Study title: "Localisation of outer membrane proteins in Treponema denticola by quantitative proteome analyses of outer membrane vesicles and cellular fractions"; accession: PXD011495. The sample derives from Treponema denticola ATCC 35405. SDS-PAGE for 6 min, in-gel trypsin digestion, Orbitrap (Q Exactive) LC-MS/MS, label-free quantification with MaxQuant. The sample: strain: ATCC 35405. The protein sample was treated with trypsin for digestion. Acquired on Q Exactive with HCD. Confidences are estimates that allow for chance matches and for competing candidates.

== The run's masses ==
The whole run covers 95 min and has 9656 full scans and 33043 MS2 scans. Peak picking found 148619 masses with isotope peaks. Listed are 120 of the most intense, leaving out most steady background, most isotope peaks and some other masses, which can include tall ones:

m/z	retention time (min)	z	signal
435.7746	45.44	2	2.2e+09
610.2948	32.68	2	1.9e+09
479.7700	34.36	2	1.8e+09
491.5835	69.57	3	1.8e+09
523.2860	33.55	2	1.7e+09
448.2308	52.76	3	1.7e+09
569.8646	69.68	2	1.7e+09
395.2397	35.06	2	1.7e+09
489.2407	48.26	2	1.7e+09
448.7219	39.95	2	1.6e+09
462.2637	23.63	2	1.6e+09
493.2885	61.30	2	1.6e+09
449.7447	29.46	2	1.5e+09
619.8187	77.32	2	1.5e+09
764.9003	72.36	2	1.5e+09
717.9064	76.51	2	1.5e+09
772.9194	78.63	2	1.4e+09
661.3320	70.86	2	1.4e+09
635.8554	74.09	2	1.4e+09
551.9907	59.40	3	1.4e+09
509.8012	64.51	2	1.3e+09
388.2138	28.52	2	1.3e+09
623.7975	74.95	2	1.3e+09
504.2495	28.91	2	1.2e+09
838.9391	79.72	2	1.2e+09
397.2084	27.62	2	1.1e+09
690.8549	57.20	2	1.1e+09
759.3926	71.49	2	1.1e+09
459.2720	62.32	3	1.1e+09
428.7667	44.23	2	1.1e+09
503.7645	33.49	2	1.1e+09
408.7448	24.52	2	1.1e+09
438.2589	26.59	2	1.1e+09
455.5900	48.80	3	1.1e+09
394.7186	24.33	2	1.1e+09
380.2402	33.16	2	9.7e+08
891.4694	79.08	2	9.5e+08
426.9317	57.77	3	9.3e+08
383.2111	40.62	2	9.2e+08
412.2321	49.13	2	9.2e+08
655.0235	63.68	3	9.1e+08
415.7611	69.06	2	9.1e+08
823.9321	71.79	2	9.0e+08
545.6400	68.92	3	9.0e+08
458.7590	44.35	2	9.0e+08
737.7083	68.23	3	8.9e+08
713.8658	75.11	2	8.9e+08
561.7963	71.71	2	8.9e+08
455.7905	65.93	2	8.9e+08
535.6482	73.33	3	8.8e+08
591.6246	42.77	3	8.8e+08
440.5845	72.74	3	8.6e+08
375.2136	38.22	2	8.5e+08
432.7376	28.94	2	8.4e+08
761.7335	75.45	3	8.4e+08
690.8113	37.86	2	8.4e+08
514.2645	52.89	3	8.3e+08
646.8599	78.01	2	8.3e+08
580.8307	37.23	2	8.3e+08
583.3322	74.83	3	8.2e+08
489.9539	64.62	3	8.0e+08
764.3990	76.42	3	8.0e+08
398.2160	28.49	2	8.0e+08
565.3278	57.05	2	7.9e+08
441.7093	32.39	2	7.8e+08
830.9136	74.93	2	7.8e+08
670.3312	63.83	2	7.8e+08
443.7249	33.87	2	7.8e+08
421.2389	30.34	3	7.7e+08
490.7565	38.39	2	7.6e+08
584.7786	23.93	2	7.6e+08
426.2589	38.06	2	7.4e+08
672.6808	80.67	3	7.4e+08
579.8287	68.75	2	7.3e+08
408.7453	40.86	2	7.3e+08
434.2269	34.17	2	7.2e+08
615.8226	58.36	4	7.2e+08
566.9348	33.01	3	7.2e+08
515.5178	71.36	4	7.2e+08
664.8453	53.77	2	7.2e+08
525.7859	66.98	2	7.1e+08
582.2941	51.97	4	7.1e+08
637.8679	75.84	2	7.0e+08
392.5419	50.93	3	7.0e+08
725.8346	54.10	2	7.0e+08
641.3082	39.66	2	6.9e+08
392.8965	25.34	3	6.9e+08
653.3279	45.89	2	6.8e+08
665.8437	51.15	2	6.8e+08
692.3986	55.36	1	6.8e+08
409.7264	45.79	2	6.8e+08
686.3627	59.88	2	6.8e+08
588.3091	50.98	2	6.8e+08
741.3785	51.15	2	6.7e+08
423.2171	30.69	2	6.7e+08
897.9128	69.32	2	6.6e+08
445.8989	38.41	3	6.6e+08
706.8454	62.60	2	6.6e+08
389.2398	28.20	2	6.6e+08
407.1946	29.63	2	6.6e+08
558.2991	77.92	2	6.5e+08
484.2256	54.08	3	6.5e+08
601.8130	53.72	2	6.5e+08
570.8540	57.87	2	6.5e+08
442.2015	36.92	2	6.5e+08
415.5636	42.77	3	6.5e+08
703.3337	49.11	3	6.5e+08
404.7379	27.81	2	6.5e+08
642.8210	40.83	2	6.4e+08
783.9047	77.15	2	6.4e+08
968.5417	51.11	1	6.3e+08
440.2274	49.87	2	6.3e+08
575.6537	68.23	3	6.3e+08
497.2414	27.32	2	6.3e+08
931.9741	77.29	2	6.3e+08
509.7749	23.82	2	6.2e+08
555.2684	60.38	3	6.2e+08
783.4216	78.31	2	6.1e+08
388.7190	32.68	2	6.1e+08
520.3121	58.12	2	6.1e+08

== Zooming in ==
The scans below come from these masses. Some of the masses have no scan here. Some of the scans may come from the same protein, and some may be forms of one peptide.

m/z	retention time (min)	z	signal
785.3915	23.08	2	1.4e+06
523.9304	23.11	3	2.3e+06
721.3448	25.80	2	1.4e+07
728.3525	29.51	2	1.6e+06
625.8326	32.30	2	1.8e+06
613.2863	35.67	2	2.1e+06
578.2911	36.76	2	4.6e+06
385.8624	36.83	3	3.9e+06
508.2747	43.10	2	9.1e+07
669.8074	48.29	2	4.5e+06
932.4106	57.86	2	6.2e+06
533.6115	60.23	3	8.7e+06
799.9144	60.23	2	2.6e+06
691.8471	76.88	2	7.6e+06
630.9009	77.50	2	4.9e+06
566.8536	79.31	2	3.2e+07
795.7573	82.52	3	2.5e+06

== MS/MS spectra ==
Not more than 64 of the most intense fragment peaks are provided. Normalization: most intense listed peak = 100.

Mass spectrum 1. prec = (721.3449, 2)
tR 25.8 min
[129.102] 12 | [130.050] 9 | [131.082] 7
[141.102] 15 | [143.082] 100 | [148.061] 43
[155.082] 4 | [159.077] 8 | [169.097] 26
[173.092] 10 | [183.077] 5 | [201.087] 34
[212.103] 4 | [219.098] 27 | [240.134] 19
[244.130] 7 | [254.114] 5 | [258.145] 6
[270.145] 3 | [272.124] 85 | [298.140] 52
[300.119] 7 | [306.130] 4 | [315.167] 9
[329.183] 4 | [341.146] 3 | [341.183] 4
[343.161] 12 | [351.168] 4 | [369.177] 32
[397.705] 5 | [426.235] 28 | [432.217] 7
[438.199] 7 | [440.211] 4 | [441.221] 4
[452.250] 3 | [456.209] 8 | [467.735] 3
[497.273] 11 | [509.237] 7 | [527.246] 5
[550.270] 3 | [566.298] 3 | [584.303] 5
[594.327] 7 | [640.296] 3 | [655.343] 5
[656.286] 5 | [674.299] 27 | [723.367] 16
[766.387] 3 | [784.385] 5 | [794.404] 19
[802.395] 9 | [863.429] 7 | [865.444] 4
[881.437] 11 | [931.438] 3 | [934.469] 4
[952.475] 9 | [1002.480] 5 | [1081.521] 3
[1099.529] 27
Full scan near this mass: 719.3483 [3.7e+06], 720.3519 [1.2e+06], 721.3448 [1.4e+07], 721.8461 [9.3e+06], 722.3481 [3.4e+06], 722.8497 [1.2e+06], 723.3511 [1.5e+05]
Explained peaks: 143.082 [b2], 272.124 [b3], 298.140 [int. EAP], 148.061 [y1], 201.087 [y2-H2O], 369.177 [int. AEAP], 426.235 [int. PAEK], 674.299 [y7], 1099.529 [y11], 219.098 [y2], 169.097 [int. AP], 240.134 [int. APA], 141.102 [int. AP-CO], 343.161 [b4], 130.050 [y1-H2O], 315.167 [a4], 802.395 [y8], 456.209 [int. PAEAS], 159.077 [int. AS], 244.130 [a3], 131.082 [int. AS-CO], 594.327 [int. PAEKPA], 258.145 [int. EK], 784.385 [y8-H2O], 254.114 [b3-H2O], 527.246 [int. PAEASA], 1002.480 [y10], 656.286 [y7-H2O], 865.444 [b9], 440.211 [b5], 306.130 [y3], 329.183 [int. AEK], 1081.521 [y11-H2O], 640.296 [b7], 931.438 [y9], 550.270 [y11++]
What it could be:
#1 AAEAPAEKPAEASAE | 0.99

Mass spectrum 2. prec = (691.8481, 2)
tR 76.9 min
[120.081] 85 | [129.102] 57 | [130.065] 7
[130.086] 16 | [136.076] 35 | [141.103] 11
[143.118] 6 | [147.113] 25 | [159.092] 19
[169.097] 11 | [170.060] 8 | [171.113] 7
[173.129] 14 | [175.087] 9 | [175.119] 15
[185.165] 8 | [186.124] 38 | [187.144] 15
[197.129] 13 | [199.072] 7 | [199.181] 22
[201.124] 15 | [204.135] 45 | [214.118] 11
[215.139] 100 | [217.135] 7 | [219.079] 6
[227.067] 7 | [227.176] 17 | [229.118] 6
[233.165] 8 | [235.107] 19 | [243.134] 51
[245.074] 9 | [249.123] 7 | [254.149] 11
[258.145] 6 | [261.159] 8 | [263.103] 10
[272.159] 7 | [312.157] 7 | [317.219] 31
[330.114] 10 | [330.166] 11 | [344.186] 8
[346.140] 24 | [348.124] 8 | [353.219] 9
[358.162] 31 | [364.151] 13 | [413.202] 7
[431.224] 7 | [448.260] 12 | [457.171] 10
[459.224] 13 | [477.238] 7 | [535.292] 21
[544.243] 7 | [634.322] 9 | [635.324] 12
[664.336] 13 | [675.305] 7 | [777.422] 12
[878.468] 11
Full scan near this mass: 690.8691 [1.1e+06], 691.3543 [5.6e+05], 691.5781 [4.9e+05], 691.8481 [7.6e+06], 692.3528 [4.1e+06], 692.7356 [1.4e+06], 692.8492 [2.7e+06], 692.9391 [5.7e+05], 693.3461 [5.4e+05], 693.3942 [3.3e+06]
Explained peaks: 215.139 [a2], 120.081 [immonium F], 129.102 [y1-H2O], 243.134 [b2], 204.135 [y2], 186.124 [y2-H2O], 317.219 [y3], 358.162 [b3], 147.113 [y1], 346.140 [int. DFT-H2O], 535.292 [y5], 235.107 [int. DF-CO], 130.086 [y1-NH3], 664.336 [y6], 364.151 [int. DFT], 777.422 [y7], 448.260 [y4], 878.468 [y8], 330.166 [a3], 263.103 [int. DF], 330.114 [int. ESM-H2O], 348.124 [int. ESM], 477.238 [int. DFTL], 171.113 [int. IG], 249.123 [int. FT], 219.079 [int. SM], 143.118 [int. IG-CO]
What it could be:
#1 LEDFTLESMIGK | 0.99

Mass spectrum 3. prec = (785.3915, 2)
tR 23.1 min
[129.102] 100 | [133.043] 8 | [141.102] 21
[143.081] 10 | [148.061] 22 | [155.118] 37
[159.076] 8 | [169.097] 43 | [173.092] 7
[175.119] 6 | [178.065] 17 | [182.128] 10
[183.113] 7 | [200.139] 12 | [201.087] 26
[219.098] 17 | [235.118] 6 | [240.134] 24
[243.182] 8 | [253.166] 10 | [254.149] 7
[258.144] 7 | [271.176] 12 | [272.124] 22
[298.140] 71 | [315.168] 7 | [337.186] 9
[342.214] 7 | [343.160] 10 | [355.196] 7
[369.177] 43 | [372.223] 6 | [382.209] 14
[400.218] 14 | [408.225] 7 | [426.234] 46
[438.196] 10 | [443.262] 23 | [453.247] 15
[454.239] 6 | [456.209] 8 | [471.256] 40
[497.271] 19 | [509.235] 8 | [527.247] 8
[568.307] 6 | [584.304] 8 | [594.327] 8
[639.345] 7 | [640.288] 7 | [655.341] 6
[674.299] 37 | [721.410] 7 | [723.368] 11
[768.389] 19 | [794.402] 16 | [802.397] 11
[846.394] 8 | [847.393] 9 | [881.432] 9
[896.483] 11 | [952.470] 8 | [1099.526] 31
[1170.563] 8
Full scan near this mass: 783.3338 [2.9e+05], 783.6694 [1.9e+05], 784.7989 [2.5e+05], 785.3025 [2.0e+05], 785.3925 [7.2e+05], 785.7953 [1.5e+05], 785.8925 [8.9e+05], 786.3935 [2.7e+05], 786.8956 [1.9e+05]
Compared with scan 1, the neutral mass is about 128.09 Da heavier. Recurring here: scan 1's y1, y2, y7, y8 and y11. Moved by the same mass: that scan's b2 to 271.176 (b3 here), b3 to 400.218 (b4 here), b4 to 471.256 (b5 here), b5 to 568.307 (b6 here), b7 to 768.389 (b8 here).
Explained peaks: 298.140 [int. EAP], 426.234 [int. PAEK], 369.177 [int. AEAP], 471.256 [b5], 674.299 [y7], 1099.526 [y11], 201.087 [y2-H2O], 240.134 [int. APA], 443.262 [a5], 272.124 [int. AAE], 148.061 [y1], 497.271 [b10++], 768.389 [b8], 219.098 [y2], 453.247 [b5-H2O], 400.218 [b4], 382.209 [b4-H2O], 271.176 [b3], 200.139 [b2], 802.397 [y8], 896.483 [b9], 253.166 [b3-H2O], 182.128 [b2-H2O], 343.160 [int. AAEA], 337.186 [int. EKP-H2O], 1170.563 [y12], 594.327 [int. PAEKPA], 456.209 [int. PAEAS], 243.182 [a3], 527.247 [int. PAEASA], 355.196 [int. EKP], 183.113 [b2-NH3], 639.345 [b7], 254.149 [b3-NH3], 568.307 [b6], 372.223 [a4]
What it could be:
#1 KAAEAPAEKPAEASAE | 0.99

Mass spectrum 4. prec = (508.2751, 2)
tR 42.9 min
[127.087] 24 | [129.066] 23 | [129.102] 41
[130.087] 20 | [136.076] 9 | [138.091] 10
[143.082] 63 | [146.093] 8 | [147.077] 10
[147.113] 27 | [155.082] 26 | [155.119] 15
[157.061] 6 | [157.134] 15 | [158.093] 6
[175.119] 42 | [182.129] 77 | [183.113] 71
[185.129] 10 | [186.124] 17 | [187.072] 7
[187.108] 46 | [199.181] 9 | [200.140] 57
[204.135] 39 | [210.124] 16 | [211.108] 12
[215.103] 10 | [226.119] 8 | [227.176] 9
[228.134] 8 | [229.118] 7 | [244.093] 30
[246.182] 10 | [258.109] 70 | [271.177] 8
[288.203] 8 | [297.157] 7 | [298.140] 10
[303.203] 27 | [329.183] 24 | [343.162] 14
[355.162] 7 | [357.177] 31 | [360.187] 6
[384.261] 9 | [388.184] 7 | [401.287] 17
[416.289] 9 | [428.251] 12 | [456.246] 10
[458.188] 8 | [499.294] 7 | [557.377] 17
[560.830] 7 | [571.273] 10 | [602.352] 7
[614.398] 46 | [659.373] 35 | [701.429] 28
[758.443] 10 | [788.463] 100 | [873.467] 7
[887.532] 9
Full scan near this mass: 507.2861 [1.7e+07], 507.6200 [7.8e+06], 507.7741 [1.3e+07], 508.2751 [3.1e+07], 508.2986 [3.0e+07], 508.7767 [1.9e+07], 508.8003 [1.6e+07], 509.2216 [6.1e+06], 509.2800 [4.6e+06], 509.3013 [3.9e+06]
Explained peaks: no ion series assigned
What it could be: unidentified

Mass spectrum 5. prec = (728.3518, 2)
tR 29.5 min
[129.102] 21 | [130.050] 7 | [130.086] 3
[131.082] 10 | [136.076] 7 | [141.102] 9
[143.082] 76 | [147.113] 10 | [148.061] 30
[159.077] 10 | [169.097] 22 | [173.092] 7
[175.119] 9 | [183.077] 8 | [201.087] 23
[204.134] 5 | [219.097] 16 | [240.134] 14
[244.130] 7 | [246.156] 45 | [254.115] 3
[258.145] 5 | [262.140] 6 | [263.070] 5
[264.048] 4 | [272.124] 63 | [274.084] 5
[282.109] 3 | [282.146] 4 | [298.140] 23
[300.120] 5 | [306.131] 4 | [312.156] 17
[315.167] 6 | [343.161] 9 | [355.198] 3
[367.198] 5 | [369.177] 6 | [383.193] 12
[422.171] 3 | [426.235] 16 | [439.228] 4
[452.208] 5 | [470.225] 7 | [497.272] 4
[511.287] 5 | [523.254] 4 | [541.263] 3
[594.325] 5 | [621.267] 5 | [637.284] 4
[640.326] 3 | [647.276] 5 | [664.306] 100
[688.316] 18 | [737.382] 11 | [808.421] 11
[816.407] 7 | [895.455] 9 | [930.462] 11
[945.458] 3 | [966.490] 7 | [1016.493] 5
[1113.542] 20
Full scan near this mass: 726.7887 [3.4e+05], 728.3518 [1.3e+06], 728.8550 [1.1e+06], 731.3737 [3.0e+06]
Compared with scan 1, the neutral mass is about 14.01 Da heavier. The peaks in common include scan 1's b2, b3, b4, y1, y2 and y3. Moved by the same mass: that scan's y7 to 688.316, y8 to 816.407, y9 to 945.458, y10 to 1016.493, y11 to 1113.542.
Explained peaks: 143.082 [b2], 272.124 [b3], 148.061 [y1], 201.087 [y2-H2O], 298.140 [int. EAP], 1113.542 [y11], 688.316 [y7], 312.156 [int. PAE[Methyl]], 426.235 [int. PAEK], 219.097 [y2], 240.134 [int. APA], 383.193 [int. PAE[Methyl]A], 343.161 [b4], 470.225 [int. PAE[Methyl]AS], 130.050 [y1-H2O], 816.407 [y8], 244.130 [a3], 315.167 [a4], 369.177 [int. AEAP], 1016.493 [y10], 594.325 [int. PAEKPA], 306.131 [y3], 254.115 [b3-H2O], 945.458 [y9], 355.198 [int. EKP], 541.263 [int. PAE[Methyl]ASA]
What it could be:
#1 AAEAPAEKPAE[Methyl]ASAE | 0.85

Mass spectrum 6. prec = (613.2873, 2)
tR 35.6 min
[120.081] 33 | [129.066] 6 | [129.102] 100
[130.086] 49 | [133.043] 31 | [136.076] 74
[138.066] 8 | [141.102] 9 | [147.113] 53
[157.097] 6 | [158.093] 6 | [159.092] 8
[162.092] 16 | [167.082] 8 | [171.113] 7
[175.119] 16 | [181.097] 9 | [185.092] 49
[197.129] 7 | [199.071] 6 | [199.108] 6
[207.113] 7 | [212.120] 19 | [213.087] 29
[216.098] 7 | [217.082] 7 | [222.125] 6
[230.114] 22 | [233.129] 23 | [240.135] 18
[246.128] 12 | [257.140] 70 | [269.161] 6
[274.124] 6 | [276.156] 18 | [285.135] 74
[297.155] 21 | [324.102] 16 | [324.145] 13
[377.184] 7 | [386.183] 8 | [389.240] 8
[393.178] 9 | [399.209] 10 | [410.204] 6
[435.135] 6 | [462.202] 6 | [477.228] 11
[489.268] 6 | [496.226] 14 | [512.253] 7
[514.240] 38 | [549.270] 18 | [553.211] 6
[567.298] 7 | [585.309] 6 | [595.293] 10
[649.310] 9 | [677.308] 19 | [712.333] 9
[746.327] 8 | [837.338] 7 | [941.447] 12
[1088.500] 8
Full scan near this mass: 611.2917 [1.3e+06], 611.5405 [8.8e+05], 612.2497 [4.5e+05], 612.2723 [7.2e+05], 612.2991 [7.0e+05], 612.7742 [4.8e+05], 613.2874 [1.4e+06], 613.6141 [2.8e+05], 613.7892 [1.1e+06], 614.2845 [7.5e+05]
Explained peaks: 129.102 [y1-H2O], 285.135 [b2], 136.076 [immonium Y], 257.140 [a2], 147.113 [y1], 130.086 [y1-NH3], 514.240 [b4], 120.081 [immonium F], 133.043 [immonium C(cam)], 230.114 [int. TQ], 677.308 [b5], 276.156 [y2], 549.270 [y4], 324.102 [int. YC[Carbamidomethyl]], 496.226 [b4-H2O], 941.447 [y7], 246.128 [int. C[Carbamidomethyl]I-CO], 649.310 [a5], 712.333 [y5], 393.178 [int. TQY], 386.183 [b3], 389.240 [y3], 1088.500 [y8], 377.184 [int. FTQ], 837.338 [b6], 553.211 [int. TQYC[Carbamidomethyl]], 274.124 [int. C[Carbamidomethyl]I]
What it could be:
#1 HFTQYC[Carbamidomethyl]IEK | 0.99

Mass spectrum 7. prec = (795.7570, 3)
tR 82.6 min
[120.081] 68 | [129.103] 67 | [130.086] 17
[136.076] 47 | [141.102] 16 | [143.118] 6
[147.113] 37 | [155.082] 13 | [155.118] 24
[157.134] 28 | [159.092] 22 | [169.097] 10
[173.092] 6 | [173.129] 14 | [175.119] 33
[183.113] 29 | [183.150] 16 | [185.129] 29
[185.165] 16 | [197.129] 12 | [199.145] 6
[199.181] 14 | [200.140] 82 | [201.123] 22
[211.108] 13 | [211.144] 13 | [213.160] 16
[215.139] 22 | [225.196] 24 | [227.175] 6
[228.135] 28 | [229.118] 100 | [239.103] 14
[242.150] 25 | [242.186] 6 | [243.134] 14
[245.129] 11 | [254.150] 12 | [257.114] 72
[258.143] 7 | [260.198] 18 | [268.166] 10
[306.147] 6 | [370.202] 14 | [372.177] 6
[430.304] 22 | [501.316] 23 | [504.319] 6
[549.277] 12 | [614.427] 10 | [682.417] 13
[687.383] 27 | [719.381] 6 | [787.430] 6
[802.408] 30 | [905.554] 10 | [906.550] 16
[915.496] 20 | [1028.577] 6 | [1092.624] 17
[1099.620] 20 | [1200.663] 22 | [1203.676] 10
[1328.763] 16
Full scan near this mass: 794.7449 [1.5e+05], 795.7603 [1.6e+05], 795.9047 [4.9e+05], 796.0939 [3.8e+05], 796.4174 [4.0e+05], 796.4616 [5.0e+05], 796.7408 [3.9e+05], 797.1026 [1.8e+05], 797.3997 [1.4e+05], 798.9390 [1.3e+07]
Explained peaks: 200.140 [a2], 175.119 [y1], 802.408 [y7], 228.135 [b2], 687.383 [y6], 501.316 [y4], 1200.663 [y11], 915.496 [y8], 1099.620 [y10], 1328.763 [y12], 211.108 [b2-NH3], 1028.577 [y9], 372.177 [int. IEE]
What it could be:
#1 NIEDTIEEIKTALLDADVNLR | 0.99

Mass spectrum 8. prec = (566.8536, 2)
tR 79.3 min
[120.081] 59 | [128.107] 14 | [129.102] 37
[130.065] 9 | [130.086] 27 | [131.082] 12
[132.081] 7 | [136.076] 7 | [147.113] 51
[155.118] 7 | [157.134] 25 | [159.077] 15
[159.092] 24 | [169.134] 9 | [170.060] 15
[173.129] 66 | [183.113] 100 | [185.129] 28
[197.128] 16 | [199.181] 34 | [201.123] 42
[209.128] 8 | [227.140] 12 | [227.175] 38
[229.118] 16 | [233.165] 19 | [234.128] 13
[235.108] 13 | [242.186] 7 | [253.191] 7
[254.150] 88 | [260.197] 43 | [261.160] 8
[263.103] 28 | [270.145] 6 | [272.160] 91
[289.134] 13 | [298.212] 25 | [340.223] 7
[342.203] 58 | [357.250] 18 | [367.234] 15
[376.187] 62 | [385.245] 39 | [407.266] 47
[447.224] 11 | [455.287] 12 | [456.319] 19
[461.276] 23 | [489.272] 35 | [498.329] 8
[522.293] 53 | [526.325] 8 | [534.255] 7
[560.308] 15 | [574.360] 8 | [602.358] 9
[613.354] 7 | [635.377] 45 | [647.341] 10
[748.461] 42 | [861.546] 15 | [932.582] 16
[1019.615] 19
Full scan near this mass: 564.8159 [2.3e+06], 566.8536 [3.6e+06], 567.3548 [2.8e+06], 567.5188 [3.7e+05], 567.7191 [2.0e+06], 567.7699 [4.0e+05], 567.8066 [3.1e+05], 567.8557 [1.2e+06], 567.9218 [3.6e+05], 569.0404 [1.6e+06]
Explained peaks: 183.113 [b2-H2O], 272.160 [b3], 254.150 [b3-H2O], 173.129 [a2], 376.187 [int. IDF], 120.081 [immonium F], 342.203 [int. LID], 522.293 [y4], 147.113 [y1], 407.266 [y3], 635.377 [y5], 260.197 [y2], 201.123 [b2], 748.461 [y6], 385.245 [b4], 227.175 [int. LL], 129.102 [y1-H2O], 489.272 [int. LIDF], 199.181 [int. LL-CO], 263.103 [int. DF], 185.129 [int. AL], 130.086 [y1-NH3], 157.134 [int. AL-CO], 298.212 [int. ALL], 1019.615 [y9], 233.165 [int. FI-CO], 357.250 [a4], 932.582 [y8], 229.118 [int. ID], 159.077 [int. SA], 367.234 [b4-H2O], 861.546 [y7], 235.108 [int. DF-CO], 131.082 [int. SA-CO], 455.287 [int. LLID], 498.329 [b5], 261.160 [int. FI], 242.186 [y2-H2O]
What it could be:
#1 ISALLIDFIK | 0.99

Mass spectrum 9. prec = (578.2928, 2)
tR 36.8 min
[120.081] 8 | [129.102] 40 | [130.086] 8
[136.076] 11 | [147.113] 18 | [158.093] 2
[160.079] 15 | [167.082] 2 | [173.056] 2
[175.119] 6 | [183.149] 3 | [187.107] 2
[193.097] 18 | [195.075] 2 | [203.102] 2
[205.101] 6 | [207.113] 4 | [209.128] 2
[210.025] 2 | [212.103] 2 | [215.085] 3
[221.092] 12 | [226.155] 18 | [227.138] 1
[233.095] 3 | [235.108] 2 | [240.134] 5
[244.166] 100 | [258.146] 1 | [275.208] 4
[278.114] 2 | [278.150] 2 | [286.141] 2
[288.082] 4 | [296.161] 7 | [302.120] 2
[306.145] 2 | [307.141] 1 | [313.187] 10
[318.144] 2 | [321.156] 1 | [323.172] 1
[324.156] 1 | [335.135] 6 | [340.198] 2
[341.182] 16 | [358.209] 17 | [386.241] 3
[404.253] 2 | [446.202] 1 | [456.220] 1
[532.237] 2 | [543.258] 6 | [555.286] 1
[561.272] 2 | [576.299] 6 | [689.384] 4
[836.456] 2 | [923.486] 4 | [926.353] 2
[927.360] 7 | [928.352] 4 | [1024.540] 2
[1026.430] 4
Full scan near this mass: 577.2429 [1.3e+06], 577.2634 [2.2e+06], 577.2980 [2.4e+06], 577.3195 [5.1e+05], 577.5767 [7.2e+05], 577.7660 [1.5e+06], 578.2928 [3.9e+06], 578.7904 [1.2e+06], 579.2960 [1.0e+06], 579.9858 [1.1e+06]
Explained peaks: 129.102 [y1-H2O], 147.113 [y1], 120.081 [immonium F], 130.086 [y1-NH3], 205.101 [a2], 576.299 [y5], 275.208 [y2], 689.384 [y6], 923.486 [y8], 233.095 [b2], 215.085 [b2-H2O], 386.241 [y3-H2O], 404.253 [y3], 302.120 [b3-H2O], 836.456 [y7], 1024.540 [y9]
What it could be:
#1 MTSFLGDEKK | 0.99

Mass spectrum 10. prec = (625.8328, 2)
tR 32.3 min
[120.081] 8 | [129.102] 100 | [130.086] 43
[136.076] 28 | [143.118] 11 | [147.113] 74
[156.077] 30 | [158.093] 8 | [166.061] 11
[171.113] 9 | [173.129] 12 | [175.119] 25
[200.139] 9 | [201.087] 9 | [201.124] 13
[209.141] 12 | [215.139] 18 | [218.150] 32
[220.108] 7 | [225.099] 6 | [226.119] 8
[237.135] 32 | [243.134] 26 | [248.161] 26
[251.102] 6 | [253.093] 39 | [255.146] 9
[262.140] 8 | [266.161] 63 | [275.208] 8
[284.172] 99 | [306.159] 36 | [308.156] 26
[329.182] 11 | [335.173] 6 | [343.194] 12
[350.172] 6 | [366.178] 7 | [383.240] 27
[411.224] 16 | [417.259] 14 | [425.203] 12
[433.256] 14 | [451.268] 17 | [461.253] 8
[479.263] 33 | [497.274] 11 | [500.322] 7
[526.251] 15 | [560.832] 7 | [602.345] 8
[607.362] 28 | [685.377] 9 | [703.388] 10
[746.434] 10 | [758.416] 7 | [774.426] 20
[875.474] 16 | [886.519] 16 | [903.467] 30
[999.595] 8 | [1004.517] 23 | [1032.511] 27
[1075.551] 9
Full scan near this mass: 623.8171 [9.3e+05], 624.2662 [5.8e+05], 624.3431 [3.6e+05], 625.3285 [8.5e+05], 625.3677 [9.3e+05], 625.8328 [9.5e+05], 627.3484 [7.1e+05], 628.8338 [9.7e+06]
Explained peaks: 129.102 [y1-H2O], 147.113 [y1], 130.086 [y1-NH3], 218.150 [y2], 903.467 [b8], 1032.511 [b9], 1004.517 [a9], 774.426 [b7], 875.474 [a8], 417.259 [b3], 201.124 [y2-NH3], 343.194 [b6-H2O++], 329.182 [y3-H2O], 703.388 [b6], 746.434 [a7], 1075.551 [y10-H2O], 685.377 [b6-H2O], 200.139 [y2-H2O], 120.081 [immonium F], 602.345 [b5]
What it could be:
#1 RFINATAEEAK isolated at M+1 | 0.99

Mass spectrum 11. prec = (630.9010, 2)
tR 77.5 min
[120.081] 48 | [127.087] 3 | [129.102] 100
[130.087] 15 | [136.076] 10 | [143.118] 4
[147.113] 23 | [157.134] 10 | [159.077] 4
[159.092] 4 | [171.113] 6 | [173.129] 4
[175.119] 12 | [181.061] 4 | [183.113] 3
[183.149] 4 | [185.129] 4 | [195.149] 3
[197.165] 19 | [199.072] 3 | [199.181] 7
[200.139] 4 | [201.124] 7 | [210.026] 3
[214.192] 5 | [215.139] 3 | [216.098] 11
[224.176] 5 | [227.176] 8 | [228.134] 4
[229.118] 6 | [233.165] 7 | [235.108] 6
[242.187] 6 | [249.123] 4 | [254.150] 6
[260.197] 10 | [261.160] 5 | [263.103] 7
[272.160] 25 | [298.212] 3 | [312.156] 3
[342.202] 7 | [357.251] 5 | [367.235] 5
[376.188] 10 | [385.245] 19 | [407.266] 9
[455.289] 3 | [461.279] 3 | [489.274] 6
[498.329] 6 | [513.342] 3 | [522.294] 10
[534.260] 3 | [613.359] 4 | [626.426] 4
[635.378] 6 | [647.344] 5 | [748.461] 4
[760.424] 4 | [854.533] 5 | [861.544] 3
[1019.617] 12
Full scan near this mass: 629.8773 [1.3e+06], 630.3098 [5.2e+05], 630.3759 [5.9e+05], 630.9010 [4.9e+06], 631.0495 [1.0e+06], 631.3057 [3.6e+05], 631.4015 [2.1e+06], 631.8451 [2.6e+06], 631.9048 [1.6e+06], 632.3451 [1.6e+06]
Relative to scan 8, this peptide measures about 128.09 Da heavier. The peaks in common include scan 8's y1, y2, y3, y4, y5, y6, y7 and y9. Moved by the same mass: scan 8's b4 to 513.342 (b5 here), b5 to 626.426 (b6 here).
Explained peaks: 129.102 [y1-H2O], 120.081 [immonium F], 272.160 [int. ISA], 147.113 [y1], 385.245 [int. ISAL], 130.087 [y1-NH3], 1019.617 [y9], 260.197 [y2], 376.188 [int. IDF], 522.294 [y4], 407.266 [y3], 342.202 [int. LID], 242.187 [b2], 489.274 [int. LIDF], 254.150 [int. ISA-H2O], 635.378 [y5], 854.533 [b8], 224.176 [b2-H2O], 214.192 [a2], 748.461 [y6], 626.426 [b6], 298.212 [int. ALL], 513.342 [b5], 861.544 [y7], 455.289 [int. LLID]
What it could be:
#1 KISALLIDFIK | 0.99

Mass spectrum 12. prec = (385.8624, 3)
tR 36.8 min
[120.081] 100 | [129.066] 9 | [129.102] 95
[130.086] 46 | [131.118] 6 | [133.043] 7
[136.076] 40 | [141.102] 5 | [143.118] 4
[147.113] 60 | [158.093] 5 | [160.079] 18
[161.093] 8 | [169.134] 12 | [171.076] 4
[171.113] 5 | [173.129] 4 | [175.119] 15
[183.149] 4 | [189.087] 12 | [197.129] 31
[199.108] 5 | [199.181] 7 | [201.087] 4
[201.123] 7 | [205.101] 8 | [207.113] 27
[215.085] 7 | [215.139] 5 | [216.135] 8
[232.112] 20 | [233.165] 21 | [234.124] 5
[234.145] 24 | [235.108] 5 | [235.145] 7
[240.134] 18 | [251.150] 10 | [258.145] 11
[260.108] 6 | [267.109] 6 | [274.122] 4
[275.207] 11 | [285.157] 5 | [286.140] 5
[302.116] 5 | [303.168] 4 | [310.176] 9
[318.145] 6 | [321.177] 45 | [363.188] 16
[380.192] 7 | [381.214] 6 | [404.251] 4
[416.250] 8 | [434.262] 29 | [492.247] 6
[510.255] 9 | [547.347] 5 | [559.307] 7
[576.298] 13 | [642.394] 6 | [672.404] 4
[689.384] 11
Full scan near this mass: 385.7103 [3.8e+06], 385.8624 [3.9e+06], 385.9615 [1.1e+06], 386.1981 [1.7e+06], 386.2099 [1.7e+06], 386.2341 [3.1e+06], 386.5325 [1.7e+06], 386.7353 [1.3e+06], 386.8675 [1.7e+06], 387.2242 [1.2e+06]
Same neutral mass as scan 9, at another charge and at about the same time. Shared peaks include that scan's y1, y2, y3, y5 and y6.
Explained peaks: 120.081 [immonium F], 129.102 [y1-H2O], 147.113 [y1], 130.086 [y1-NH3], 576.298 [y5], 689.384 [y6], 275.207 [y2], 205.101 [a2], 215.085 [b2-H2O], 286.140 [int. LGD], 302.116 [b3-H2O], 404.251 [y3]
What it could be:
#1 MTSFLGDEKK | 0.85

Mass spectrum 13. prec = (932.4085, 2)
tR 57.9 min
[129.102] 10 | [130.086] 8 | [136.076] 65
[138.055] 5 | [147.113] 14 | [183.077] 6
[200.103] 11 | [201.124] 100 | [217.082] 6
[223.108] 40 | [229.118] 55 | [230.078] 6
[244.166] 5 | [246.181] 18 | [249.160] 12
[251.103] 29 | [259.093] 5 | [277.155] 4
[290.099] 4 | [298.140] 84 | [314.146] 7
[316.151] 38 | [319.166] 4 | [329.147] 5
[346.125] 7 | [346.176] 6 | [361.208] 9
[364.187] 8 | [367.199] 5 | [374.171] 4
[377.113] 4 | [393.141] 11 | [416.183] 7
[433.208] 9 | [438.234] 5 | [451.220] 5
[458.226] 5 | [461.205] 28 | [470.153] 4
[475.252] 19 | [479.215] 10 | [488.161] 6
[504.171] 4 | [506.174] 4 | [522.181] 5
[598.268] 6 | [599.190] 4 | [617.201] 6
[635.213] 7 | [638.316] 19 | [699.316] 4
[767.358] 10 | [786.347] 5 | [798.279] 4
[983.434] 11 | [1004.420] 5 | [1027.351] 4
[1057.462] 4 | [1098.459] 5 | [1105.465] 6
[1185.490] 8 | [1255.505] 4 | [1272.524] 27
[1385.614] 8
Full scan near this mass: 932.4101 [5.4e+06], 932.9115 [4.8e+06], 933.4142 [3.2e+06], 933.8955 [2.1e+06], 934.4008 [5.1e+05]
Explained peaks: 201.124 [a2], 298.140 [b3-H2O], 136.076 [immonium Y], 229.118 [b2], 223.108 [int. SY-CO], 316.151 [b3], 251.103 [int. SY], 461.205 [b4-H2O], 1272.524 [y11], 638.316 [y5], 475.252 [y4], 246.181 [y2], 147.113 [y1], 249.160 [int. YI-CO], 393.141 [int. YND], 983.434 [y8], 767.358 [y6], 479.215 [b4], 129.102 [y1-H2O], 361.208 [y3], 1185.490 [y10], 1385.614 [y12], 130.086 [y1-NH3], 364.187 [int. ISY], 346.125 [int. SEE], 346.176 [int. ISY-H2O], 217.082 [int. SE], 230.078 [int. ND], 1098.459 [y9], 522.181 [int. EYND], 451.220 [a4], 458.226 [y4-NH3], 259.093 [int. EE], 329.147 [int. NDV], 290.099 [int. SSD], 1255.505 [y11-NH3], 277.155 [int. YI]
What it could be:
#1 DISYISSDSEEYNDVK | 0.99

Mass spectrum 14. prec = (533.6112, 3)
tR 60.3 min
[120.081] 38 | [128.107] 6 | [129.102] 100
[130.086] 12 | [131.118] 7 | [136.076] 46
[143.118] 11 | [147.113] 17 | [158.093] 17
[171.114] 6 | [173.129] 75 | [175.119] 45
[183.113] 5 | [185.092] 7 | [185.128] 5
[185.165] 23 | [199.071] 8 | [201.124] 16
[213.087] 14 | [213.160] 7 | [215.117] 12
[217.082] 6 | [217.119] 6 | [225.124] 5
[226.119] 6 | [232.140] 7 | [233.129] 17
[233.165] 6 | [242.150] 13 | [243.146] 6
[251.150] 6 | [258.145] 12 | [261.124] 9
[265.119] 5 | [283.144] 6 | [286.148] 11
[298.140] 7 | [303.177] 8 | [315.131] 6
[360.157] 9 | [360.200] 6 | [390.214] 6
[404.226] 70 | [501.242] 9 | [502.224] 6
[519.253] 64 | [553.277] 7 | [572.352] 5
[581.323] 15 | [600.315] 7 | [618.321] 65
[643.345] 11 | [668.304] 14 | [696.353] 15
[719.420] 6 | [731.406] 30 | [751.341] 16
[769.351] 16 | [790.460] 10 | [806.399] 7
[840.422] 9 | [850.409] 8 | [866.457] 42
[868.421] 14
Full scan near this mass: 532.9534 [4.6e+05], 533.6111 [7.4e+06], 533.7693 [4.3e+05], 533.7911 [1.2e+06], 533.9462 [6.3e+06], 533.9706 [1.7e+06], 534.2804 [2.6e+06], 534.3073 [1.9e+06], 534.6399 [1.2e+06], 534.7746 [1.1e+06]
Explained peaks: 173.129 [int. TV-CO], 404.226 [y4], 618.321 [y6], 519.253 [y5], 136.076 [immonium Y], 175.119 [y1], 120.081 [immonium F], 731.406 [y7], 185.165 [int. VI-CO], 158.093 [y1-NH3], 751.341 [b6-H2O], 769.351 [b6], 201.124 [int. TV], 868.421 [b7], 668.304 [b5], 215.117 [y2-NH3], 286.148 [y3-NH3], 501.242 [y5-H2O], 840.422 [a7], 303.177 [y3], 850.409 [b7-H2O], 199.071 [int. DT-H2O], 600.315 [y6-H2O], 232.140 [y2], 213.160 [int. VI], 553.277 [b4], 217.082 [int. DT], 390.214 [b3], 502.224 [y5-NH3], 226.119 [b2-NH3], 243.146 [b2], 183.113 [int. TV-H2O]
What it could be:
#1 KNFYDTVIVDTAGR | 0.99

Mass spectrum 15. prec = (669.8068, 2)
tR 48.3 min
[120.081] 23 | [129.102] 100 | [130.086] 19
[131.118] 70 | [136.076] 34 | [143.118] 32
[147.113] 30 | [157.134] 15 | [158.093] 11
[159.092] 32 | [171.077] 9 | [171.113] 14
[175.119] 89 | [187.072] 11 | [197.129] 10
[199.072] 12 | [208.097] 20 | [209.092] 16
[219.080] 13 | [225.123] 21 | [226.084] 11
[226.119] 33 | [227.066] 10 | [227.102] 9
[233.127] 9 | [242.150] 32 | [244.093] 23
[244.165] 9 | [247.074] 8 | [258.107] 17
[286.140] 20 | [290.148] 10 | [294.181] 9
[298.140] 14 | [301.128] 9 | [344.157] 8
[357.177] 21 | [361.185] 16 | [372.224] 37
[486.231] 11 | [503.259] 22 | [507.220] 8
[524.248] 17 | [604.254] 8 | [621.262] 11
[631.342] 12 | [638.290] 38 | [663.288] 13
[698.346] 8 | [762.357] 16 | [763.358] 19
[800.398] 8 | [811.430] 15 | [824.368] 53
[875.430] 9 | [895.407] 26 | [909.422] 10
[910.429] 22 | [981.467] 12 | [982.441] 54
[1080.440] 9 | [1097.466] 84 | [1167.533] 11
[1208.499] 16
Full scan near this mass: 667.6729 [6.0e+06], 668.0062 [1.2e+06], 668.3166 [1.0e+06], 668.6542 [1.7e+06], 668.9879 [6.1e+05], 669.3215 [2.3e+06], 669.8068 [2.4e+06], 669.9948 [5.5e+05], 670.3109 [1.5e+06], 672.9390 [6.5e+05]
Explained peaks: 175.119 [y1], 1097.466 [y9], 982.441 [y8], 824.368 [y6], 638.290 [y5], 136.076 [immonium Y], 159.092 [immonium W], 242.150 [b2], 895.407 [y7], 244.093 [int. QD], 357.177 [b3], 225.123 [b2-NH3], 524.248 [y4], 361.185 [y3], 1208.499 [y10-NH3], 158.093 [y1-NH3], 187.072 [int. AD], 621.262 [y5-NH3], 290.148 [y2], 1080.440 [y9-NH3], 301.128 [int. WN], 507.220 [y4-NH3], 344.157 [y3-NH3]
What it could be:
#1 LQDSAWNYADR | 0.99

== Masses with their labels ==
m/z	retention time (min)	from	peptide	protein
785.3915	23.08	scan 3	KAAEAPAEKPAEASAE	Uncharacterized protein (Q73PK6)
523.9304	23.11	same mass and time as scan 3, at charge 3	KAAEAPAEKPAEASAE	Uncharacterized protein (Q73PK6)
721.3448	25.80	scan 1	AAEAPAEKPAEASAE	Uncharacterized protein (Q73PK6)
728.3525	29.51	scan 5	AAEAPAEKPAE[Methyl]ASAE	Uncharacterized protein (Q73PK6)
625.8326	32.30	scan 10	RFINATAEEAK isolated at M+1	ffh
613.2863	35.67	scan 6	HFTQYC[Carbamidomethyl]IEK	Glycosyl transferase, group 1 family protein (Q73MS6)
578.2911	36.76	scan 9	MTSFLGDEKK	ffh
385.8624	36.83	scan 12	MTSFLGDEKK	ffh
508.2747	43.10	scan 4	unassigned	-
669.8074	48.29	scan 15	LQDSAWNYADR	Glycosyl transferase, group 1 family protein (Q73MS6)
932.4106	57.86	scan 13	DISYISSDSEEYNDVK	GGDEF domain protein (Q73MQ2)
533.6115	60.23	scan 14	KNFYDTVIVDTAGR	ffh
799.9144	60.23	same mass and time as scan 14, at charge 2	KNFYDTVIVDTAGR	ffh
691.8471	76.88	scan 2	LEDFTLESMIGK	GGDEF domain protein (Q73MQ2)
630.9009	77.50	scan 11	KISALLIDFIK	GGDEF domain protein (Q73MQ2)
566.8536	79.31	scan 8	ISALLIDFIK	GGDEF domain protein (Q73MQ2)
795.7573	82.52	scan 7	NIEDTIEEIKTALLDADVNLR	ffh

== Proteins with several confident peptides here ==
- Scans 1, 3 and 5: 2 peptides of Uncharacterized protein (TDE_0793, Q73PK6). These scans cover residues 56-71 of its 71 residues.
- Scans 2, 8, 11 and 13: 4 peptides of GGDEF domain protein (TDE_1456, Q73MQ2). These scans cover residues 280-295 and 351-373 of its 475 residues.
- Scans 6 and 15: 2 peptides of Glycosyl transferase, group 1 family protein (TDE_1431, Q73MS6). These scans cover residues 98-106 and 169-179 of its 498 residues.
- Scans 7, 9, 10, 12 and 14: 4 peptides of Signal recognition particle protein (ffh, Q73KX8). These scans cover residues 26-46, 50-60, 82-91 and 180-193 of its 443 residues.